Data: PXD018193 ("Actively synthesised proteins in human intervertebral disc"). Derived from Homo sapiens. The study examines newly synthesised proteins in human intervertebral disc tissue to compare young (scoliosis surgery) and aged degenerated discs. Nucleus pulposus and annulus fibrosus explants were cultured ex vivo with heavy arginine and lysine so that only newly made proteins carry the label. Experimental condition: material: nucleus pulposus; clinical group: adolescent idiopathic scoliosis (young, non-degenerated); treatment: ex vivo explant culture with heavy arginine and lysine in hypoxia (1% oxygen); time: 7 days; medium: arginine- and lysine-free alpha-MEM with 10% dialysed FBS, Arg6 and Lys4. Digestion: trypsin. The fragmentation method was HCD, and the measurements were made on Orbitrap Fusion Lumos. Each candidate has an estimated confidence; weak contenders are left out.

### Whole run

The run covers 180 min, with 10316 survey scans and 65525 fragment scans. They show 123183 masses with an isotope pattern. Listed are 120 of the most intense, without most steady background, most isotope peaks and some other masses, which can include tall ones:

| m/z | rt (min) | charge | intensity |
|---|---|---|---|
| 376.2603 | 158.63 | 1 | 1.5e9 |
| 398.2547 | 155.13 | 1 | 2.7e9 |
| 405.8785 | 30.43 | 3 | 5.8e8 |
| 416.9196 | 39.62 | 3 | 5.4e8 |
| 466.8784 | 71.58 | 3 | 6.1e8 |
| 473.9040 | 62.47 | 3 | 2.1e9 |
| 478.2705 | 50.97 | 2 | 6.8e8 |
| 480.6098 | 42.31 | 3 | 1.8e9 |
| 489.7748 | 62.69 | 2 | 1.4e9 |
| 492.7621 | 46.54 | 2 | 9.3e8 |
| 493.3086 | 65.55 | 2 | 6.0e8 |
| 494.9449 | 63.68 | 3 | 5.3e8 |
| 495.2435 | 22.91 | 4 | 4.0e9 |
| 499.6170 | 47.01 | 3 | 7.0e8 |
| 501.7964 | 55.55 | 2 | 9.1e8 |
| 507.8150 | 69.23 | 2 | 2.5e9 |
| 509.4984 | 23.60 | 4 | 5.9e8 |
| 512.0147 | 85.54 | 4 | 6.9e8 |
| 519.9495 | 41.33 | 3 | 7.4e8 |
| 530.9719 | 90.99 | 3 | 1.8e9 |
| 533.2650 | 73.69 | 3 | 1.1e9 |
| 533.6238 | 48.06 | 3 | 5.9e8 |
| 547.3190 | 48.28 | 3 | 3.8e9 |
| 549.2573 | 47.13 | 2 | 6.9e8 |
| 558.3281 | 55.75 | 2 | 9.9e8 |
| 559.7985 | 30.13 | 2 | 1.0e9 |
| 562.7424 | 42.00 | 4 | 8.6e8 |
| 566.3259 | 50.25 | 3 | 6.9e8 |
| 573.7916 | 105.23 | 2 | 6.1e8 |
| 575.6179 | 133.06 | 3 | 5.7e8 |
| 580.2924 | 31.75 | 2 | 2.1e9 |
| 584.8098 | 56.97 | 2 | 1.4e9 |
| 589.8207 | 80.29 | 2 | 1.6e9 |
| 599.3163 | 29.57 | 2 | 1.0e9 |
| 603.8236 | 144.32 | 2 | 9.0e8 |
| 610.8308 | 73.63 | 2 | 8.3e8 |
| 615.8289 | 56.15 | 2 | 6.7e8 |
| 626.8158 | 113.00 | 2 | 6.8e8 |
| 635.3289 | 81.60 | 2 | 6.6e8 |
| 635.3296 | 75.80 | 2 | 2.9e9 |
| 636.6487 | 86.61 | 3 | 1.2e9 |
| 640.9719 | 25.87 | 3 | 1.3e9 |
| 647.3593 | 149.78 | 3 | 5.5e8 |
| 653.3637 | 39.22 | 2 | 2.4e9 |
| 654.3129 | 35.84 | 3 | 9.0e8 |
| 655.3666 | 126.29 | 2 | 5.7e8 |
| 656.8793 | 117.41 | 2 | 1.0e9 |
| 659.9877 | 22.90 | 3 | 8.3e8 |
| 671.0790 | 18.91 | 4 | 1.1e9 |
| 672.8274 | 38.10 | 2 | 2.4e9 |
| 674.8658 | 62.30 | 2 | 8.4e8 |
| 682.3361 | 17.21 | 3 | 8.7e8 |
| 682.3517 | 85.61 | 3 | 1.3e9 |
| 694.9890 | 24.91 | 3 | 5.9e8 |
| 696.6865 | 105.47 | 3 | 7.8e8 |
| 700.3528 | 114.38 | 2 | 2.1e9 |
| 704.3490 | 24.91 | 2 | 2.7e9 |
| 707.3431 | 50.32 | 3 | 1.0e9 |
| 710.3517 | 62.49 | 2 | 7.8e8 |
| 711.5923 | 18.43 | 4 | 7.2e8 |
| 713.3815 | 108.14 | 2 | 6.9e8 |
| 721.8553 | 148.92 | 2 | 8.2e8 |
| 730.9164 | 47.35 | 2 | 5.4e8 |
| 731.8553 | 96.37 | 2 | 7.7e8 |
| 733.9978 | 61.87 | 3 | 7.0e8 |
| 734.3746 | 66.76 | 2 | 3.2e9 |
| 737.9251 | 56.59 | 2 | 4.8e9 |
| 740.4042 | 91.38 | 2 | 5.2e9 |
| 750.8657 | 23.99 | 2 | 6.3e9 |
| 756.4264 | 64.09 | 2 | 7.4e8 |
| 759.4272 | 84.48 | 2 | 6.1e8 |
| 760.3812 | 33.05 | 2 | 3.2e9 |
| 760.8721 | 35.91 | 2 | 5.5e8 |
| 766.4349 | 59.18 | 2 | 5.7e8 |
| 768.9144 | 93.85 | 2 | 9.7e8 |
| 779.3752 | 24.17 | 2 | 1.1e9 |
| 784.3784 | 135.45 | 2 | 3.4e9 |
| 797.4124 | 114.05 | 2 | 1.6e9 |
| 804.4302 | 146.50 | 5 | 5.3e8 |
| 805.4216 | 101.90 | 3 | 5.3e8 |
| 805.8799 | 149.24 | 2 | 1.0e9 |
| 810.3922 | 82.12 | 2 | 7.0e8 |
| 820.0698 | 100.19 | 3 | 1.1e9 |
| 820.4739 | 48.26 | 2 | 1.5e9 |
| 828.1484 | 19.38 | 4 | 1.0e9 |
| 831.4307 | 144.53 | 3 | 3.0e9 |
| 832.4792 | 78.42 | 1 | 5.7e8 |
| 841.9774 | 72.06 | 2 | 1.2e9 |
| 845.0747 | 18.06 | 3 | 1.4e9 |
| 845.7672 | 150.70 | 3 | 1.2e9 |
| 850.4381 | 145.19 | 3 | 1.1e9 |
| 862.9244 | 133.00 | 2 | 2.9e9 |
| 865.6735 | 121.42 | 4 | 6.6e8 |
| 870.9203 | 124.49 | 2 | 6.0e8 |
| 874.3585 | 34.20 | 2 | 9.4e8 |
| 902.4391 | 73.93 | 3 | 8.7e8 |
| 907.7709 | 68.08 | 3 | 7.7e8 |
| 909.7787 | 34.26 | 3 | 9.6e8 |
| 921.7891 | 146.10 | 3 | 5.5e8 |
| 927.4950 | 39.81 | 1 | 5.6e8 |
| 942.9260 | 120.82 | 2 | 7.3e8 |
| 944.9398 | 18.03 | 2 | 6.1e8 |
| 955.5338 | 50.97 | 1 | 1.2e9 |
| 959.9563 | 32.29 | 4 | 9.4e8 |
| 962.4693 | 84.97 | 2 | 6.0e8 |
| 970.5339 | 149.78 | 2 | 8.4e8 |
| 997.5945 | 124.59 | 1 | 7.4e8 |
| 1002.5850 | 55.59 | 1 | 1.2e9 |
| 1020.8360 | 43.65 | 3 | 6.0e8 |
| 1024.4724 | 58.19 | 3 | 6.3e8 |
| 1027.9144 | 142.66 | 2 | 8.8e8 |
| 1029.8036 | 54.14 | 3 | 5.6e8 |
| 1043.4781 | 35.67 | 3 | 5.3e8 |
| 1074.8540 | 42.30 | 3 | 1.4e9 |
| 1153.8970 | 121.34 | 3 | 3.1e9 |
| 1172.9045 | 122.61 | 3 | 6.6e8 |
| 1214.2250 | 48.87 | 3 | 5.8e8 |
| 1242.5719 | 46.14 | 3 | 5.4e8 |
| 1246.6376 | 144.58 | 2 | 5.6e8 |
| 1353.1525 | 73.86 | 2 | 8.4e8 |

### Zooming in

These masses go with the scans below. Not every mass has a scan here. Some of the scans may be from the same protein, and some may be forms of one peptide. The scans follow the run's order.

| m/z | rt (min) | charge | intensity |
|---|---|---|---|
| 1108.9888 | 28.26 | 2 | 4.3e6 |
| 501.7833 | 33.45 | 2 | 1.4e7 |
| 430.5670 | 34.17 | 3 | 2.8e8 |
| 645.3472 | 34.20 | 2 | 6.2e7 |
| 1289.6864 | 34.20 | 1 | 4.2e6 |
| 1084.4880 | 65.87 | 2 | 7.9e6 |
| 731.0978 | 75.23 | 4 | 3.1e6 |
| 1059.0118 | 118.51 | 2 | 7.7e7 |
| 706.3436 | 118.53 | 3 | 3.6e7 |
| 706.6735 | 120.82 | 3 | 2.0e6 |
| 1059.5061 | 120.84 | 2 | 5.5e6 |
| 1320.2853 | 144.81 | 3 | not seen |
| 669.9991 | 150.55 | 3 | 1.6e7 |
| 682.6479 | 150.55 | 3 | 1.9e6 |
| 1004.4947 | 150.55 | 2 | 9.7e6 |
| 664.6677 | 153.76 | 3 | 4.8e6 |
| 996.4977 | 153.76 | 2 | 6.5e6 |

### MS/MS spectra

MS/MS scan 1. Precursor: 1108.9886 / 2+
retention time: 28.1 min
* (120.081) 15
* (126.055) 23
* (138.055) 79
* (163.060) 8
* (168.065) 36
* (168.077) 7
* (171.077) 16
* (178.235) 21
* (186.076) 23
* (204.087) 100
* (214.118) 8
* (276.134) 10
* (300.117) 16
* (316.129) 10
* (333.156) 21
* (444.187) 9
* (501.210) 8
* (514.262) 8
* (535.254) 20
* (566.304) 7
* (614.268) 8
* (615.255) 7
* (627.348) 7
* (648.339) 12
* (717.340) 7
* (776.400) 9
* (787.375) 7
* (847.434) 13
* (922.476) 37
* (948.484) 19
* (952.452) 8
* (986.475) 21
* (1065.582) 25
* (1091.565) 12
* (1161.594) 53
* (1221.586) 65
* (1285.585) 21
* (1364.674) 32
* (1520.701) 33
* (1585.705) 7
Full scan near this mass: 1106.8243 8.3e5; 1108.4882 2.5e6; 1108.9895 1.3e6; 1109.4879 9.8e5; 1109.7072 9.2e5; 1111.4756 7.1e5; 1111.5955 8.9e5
Peptide: N[Glycan:HexNAc2Hex4]VTAQIC[Carbamidomethyl]IDK picked at isotope +1
Confidence: 0.90
Source protein: Collagen alpha-1(VI) chain (COL6A1, P12109)
Interpreted peaks: 138.055 is HexNAc fragment oxonium, 168.065 is HexNAc-2H2O oxonium, 186.076 is HexNAc-H2O oxonium, 204.087 is HexNAc oxonium, 214.118 is b2, 514.262 is b5, 535.254 is y4, 627.348 is b6, 648.339 is y5, 776.400 is y6, 787.375 is b7, 847.434 is y7, 948.484 is y8, 1161.594 is Y0, 1364.674 is Y1

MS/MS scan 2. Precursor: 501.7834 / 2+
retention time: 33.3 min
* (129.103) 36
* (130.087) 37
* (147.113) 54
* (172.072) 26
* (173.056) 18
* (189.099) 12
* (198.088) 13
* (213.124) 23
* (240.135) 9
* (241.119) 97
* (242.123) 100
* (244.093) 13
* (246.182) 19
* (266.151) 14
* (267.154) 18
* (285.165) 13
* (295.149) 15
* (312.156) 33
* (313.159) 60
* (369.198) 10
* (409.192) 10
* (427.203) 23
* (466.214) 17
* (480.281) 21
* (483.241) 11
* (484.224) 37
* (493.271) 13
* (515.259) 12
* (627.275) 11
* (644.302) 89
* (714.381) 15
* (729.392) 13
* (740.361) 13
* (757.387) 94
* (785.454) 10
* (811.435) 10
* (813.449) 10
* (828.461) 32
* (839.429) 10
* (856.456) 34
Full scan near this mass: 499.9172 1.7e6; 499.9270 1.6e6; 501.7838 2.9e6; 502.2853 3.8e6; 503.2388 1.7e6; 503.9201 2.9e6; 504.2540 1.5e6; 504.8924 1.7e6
Peptide: [Carbamyl]-LSRDELVK
Confidence: 0.85
Source protein: Collagen alpha-1(VI) chain (COL6A1, P12109)
Interpreted peaks: 129.103 is a1, 130.087 is y1-NH3, 147.113 is y1, 246.182 is y2, 493.271 is parent-NH3²⁺, 515.259 is b4, 627.275 is b5-NH3, 644.302 is b5, 729.392 is a6, 740.361 is b6-NH3, 757.387 is b6, 828.461 is y7-H2O, 839.429 is b7-NH3, 856.456 is b7

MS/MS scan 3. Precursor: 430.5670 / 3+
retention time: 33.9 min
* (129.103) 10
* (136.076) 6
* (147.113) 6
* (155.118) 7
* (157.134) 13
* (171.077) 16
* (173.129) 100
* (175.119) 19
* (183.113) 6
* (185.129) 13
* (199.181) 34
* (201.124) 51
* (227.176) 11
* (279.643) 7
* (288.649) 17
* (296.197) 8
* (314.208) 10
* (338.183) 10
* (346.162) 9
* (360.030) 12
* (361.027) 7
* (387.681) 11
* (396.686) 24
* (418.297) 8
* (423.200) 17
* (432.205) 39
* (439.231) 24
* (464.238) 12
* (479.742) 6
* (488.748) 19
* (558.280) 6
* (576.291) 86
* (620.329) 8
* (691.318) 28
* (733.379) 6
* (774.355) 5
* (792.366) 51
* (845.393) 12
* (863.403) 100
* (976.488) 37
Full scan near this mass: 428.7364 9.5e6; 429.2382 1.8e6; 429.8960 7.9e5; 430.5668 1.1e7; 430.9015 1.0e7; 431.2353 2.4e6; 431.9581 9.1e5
Peptide: LSIIATDHTYR
Confidence: 0.99
Source protein: Collagen alpha-1(VI) chain (COL6A1, P12109)
Interpreted peaks: 136.076 is Y immonium, 157.134 is IA-CO internal, 173.129 is a2, 175.119 is y1, 183.113 is b2-H2O, 185.129 is IA internal, 199.181 is II-CO internal, 201.124 is b2, 227.176 is II internal, 279.643 is y4-H2O²⁺, 288.649 is y4²⁺, 296.197 is b3-H2O, 314.208 is b3, 338.183 is y2, 346.162 is y5²⁺, 387.681 is y6-H2O²⁺, 396.686 is y6²⁺, 423.200 is y7-H2O²⁺, 432.205 is y7²⁺, 439.231 is y3, 479.742 is y8-H2O²⁺, 488.748 is y8²⁺, 558.280 is y4-H2O, 576.291 is y4, 691.318 is y5, 774.355 is y6-H2O, 792.366 is y6, 845.393 is y7-H2O, 863.403 is y7, 976.488 is y8

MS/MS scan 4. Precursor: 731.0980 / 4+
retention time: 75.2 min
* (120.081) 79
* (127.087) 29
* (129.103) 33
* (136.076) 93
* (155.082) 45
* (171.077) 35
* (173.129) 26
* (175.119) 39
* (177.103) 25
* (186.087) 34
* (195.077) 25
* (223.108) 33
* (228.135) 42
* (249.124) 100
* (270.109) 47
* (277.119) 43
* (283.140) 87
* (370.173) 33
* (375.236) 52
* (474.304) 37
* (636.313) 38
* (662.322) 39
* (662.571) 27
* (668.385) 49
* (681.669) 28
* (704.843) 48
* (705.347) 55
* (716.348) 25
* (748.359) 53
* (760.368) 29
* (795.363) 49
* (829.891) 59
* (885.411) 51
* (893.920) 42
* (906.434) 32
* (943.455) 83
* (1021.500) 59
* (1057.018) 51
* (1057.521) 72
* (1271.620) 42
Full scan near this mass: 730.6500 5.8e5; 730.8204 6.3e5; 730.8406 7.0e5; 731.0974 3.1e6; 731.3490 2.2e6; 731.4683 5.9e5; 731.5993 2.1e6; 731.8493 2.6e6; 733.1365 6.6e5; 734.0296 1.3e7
Peptide: FEPGQSYAGVVQYSHSQMQEH[Carbamidomethyl]VSLR
Confidence: 0.85
Source protein: Collagen alpha-1(VI) chain (COL6A1, P12109)
Interpreted peaks: 120.081 is F immonium, 127.087 is PG-CO internal, 136.076 is Y immonium, 155.082 is PG internal, 175.119 is y1, 186.087 is GQ internal, 228.135 is VQ internal, 249.124 is a2, 277.119 is b2, 283.140 is PGQ internal, 370.173 is PGQS internal, 375.236 is y3, 474.304 is y4, 636.313 is y10²⁺, 662.322 is y16³⁺, 668.385 is y5, 704.843 is y11²⁺, 705.347 is y11²⁺ M+1, 748.359 is y12²⁺, 829.891 is y13²⁺, 885.411 is y14-NH3²⁺, 893.920 is y14²⁺, 943.455 is y15²⁺, 1021.500 is y17²⁺, 1057.018 is y18²⁺, 1057.521 is y18²⁺ M+1, 1271.620 is y10

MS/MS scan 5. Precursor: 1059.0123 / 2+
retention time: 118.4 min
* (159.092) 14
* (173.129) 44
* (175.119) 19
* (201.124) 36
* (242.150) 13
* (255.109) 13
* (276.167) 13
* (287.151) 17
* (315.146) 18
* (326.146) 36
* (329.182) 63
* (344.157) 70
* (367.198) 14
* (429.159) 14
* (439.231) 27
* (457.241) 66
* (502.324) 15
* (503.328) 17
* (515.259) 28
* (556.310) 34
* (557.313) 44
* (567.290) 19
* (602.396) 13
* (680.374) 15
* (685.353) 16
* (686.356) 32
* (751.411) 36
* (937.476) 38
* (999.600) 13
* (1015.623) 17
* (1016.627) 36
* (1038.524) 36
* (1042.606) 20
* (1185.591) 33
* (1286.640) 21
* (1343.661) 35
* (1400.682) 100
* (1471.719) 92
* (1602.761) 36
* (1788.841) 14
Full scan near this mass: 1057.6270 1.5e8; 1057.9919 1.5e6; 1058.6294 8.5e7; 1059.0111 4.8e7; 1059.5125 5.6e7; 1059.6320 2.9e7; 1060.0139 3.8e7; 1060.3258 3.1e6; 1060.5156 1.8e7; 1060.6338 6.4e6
Peptide: SLQWMAGGTFTGEALQYTR
Confidence: 0.99
Source protein: Collagen alpha-1(VI) chain (COL6A1, P12109)
Interpreted peaks: 159.092 is W immonium, 173.129 is a2, 175.119 is y1, 201.124 is b2, 242.150 is LQ internal, 276.167 is y2, 287.151 is QW-CO internal, 315.146 is QW internal, 329.182 is b3, 439.231 is y3, 515.259 is b4, 567.290 is y4, 680.374 is y5, 751.411 is y6, 937.476 is y8, 1038.524 is y9, 1185.591 is y10, 1286.640 is y11, 1343.661 is y12, 1400.682 is y13, 1471.719 is y14, 1602.761 is y15, 1788.841 is y16

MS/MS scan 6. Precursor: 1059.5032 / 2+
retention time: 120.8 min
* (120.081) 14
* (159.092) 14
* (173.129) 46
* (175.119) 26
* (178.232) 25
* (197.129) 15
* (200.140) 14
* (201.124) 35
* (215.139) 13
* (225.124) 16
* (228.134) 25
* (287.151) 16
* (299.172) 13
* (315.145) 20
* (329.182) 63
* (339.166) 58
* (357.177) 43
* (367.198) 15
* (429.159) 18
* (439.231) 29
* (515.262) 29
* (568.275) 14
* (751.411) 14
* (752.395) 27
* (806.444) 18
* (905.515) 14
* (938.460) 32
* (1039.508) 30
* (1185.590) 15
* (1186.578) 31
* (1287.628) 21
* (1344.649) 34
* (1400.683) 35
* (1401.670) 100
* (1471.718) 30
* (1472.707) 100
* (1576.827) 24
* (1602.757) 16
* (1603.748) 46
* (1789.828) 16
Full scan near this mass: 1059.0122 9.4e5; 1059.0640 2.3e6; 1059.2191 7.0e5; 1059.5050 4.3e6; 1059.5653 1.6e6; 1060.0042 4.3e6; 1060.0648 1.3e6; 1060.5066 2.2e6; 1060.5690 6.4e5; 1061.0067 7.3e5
Against scan 5, the neutral mass is about 0.98 Da heavier. Shared peaks include that scan's b2, b3, b4, y1 and y3. Shifted by that mass: that scan's y4 to 568.275, y6 to 752.395, y8 to 938.460, y9 to 1039.508, y10 to 1186.578.
Peptide: SLQWMAGGTFTGEALQ[Deamidated]YTR
Confidence: 0.99
Source protein: Collagen alpha-1(VI) chain (COL6A1, P12109)
Interpreted peaks: 120.081 is F immonium, 159.092 is W immonium, 173.129 is a2, 175.119 is y1, 201.124 is b2, 287.151 is QW-CO internal, 315.145 is QW internal, 329.182 is b3, 439.231 is y3, 515.262 is b4, 568.275 is y4, 752.395 is y6, 938.460 is y8, 1039.508 is y9, 1186.578 is y10, 1287.628 is y11, 1344.649 is y12, 1401.670 is y13, 1472.707 is y14, 1603.748 is y15, 1789.828 is y16

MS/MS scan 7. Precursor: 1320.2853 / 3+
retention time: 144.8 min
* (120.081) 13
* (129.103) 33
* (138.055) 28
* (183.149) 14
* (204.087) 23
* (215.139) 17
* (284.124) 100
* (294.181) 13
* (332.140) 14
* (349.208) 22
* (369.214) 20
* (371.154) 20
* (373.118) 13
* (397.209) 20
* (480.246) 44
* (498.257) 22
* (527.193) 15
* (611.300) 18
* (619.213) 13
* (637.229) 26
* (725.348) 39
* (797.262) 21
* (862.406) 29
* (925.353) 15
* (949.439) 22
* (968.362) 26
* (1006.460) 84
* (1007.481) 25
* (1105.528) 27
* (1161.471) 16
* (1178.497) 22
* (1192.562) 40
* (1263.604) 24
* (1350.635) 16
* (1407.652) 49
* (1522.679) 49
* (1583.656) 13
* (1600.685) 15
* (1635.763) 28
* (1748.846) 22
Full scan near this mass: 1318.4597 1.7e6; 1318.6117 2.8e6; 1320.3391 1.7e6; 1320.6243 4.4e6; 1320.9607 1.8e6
Peptide: [Carbamyl]-KC[Carbamidomethyl]PDYTC[Carbamidomethyl]PITFSSPADITILLDGSASVGSHNFDTTK
Confidence: 0.85
Source protein: Collagen alpha-1(VI) chain (COL6A1, P12109)
Interpreted peaks: 120.081 is F immonium, 129.103 is y1-H2O, 215.139 is IT internal, 284.124 is PAD internal, 332.140 is b2, 349.208 is y3, 371.154 is SPAD internal, 373.118 is C[Carbamidomethyl]PD internal, 397.209 is PADI internal, 498.257 is PADIT internal, 527.193 is b4-NH3, 611.300 is y5, 637.229 is PDYTC[Carbamidomethyl] internal, 725.348 is y6, 862.406 is y7, 949.439 is y8, 968.362 is b7, 1006.460 is y9, 1105.528 is y10, 1161.471 is b9-NH3, 1178.497 is b9, 1192.562 is y11, 1263.604 is y12, 1350.635 is y13, 1407.652 is y14, 1522.679 is y15, 1583.656 is b13-NH3, 1600.685 is b13, 1635.763 is y16, 1748.846 is y17

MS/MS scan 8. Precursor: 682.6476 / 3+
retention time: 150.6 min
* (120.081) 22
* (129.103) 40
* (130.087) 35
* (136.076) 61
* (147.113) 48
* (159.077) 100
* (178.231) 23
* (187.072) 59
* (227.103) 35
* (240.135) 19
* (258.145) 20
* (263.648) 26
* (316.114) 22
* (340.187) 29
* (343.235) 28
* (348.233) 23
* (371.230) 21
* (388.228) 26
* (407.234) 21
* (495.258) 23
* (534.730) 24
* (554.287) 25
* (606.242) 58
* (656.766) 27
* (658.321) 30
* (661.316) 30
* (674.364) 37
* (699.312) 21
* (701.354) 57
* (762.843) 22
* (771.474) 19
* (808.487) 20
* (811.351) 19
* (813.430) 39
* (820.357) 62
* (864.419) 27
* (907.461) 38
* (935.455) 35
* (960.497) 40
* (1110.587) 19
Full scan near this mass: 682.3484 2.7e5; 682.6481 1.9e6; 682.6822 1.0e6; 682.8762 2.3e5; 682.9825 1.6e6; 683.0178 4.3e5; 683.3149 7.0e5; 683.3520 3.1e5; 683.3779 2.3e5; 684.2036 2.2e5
Peptide: DAEEAISQTIDTIVDM[Oxidation]IK plus a calcium ion in place of two protons (+37.947 Da), site not determined
Confidence: 0.25
Source protein: Collagen alpha-1(VI) chain (COL6A1, P12109), if the peptide is right
Interpreted peaks: 129.103 is y1-H2O, 130.087 is y1-NH3, 147.113 is y1, 159.077 is a2, 187.072 is b2, 316.114 is b3, 343.235 is y3-CH4SO, 407.234 is y3, 661.316 is parent-CH4SO³⁺

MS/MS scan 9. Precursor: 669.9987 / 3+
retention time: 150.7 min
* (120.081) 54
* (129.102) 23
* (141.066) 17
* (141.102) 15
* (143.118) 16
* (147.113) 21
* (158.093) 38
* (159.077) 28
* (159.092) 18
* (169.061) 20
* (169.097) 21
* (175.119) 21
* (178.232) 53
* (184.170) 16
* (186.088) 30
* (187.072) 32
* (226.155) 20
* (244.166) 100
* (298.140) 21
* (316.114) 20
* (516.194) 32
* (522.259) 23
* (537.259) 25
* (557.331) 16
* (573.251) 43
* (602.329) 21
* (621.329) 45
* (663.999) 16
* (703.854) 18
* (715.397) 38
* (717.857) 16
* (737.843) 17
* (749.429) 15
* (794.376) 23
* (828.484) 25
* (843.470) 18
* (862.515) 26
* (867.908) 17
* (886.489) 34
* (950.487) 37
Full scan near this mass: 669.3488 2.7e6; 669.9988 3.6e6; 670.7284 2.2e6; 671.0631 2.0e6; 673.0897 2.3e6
Peptide: DAEEAISQTIDTIVDM[Oxidation]IK
Confidence: 0.90
Source protein: Collagen alpha-1(VI) chain (COL6A1, P12109)
Interpreted peaks: 129.102 is y1-H2O, 147.113 is y1, 159.077 is a2, 169.061 is b2-H2O, 187.072 is b2, 316.114 is b3, 516.194 is b5, 522.259 is y4, 557.331 is y5-CH4SO, 621.329 is y5, 663.999 is parent-H2O³⁺, 886.489 is y8-CH4SO, 950.487 is y8

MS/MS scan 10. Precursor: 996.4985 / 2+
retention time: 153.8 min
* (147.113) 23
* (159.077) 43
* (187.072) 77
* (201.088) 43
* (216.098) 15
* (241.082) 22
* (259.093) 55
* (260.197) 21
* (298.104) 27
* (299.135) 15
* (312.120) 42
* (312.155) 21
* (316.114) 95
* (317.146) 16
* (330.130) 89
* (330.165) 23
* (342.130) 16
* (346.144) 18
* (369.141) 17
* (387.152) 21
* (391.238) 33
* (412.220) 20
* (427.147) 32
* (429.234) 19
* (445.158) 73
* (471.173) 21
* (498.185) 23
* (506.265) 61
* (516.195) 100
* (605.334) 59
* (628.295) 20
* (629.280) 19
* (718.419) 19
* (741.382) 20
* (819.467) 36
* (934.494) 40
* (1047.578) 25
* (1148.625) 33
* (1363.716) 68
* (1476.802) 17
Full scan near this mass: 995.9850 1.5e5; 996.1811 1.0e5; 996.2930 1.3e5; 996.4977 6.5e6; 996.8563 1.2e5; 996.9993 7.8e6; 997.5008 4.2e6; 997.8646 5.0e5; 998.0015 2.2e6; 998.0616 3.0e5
Relative to scan 9, this peptide measures about 15.99 Da lighter. The peaks in common include that scan's b2, b3, b5 and y1. Moved by the same mass: scan 9's y4 to 506.265, y5 to 605.334, y8 to 934.494.
Peptide: DAEEAISQTIDTIVDMIK
Confidence: 0.99
Source protein: Collagen alpha-1(VI) chain (COL6A1, P12109)
Interpreted peaks: 147.113 is y1, 159.077 is a2, 187.072 is b2, 201.088 is AE internal, 216.098 is SQ internal, 241.082 is EE-H2O internal, 259.093 is EE internal, 260.197 is y2, 298.104 is b3-H2O, 299.135 is SQT-H2O internal, 312.120 is AEE-H2O internal, 312.155 is TID-H2O internal, 316.114 is b3, 317.146 is SQT internal, 330.130 is AEE internal, 330.165 is TID internal, 346.144 is VDM internal, 391.238 is y3, 427.147 is b4-H2O, 429.234 is DTIV internal, 445.158 is b4, 498.185 is b5-H2O, 506.265 is y4, 516.195 is b5, 605.334 is y5, 629.280 is b6, 718.419 is y6, 819.467 is y7, 934.494 is y8, 1047.578 is y9, 1148.625 is y10, 1363.716 is y12, 1476.802 is y13

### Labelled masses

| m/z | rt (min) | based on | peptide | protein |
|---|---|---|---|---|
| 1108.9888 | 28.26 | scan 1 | N[Glycan:HexNAc2Hex4]VTAQIC[Carbamidomethyl]IDK picked at isotope +1 | COL6A1 |
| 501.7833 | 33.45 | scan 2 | [Carbamyl]-LSRDELVK | COL6A1 |
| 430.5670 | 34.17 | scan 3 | LSIIATDHTYR | COL6A1 |
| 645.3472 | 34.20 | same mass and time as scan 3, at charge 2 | LSIIATDHTYR | COL6A1 |
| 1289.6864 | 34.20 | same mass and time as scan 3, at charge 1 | LSIIATDHTYR | COL6A1 |
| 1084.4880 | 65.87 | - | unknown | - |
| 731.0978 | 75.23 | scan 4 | FEPGQSYAGVVQYSHSQMQEH[Carbamidomethyl]VSLR | COL6A1 |
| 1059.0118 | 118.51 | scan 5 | SLQWMAGGTFTGEALQYTR | COL6A1 |
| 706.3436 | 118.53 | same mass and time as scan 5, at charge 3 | SLQWMAGGTFTGEALQYTR | COL6A1 |
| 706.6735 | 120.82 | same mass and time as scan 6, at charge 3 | SLQWMAGGTFTGEALQ[Deamidated]YTR | COL6A1 |
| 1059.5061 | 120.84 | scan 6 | SLQWMAGGTFTGEALQ[Deamidated]YTR | COL6A1 |
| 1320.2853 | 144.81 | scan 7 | [Carbamyl]-KC[Carbamidomethyl]PDYTC[Carbamidomethyl]PITFSSPADITILLDGSASVGSHNFDTTK | COL6A1 |
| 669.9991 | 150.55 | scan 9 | DAEEAISQTIDTIVDM[Oxidation]IK | COL6A1 |
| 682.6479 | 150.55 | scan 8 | DAEEAISQTIDTIVDM[Oxidation]IK with a calcium ion in place of two protons (+37.947 Da); the site is not settled (only a guess) | COL6A1, if the peptide is right |
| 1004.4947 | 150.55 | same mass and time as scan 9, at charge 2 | DAEEAISQTIDTIVDM[Oxidation]IK | COL6A1 |
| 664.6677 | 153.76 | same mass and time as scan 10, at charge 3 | DAEEAISQTIDTIVDMIK | COL6A1 |
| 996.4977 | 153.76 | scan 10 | DAEEAISQTIDTIVDMIK | COL6A1 |

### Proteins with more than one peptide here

- Scans 1, 2, 3, 4, 5, 6, 7, 9 and 10: 7 peptides of Collagen alpha-1(VI) chain (COL6A1, P12109). These scans cover residues 200-210, 223-240, 645-677, 693-711 and 804-849 of its 1028 residues. Scan 8 may belong here too.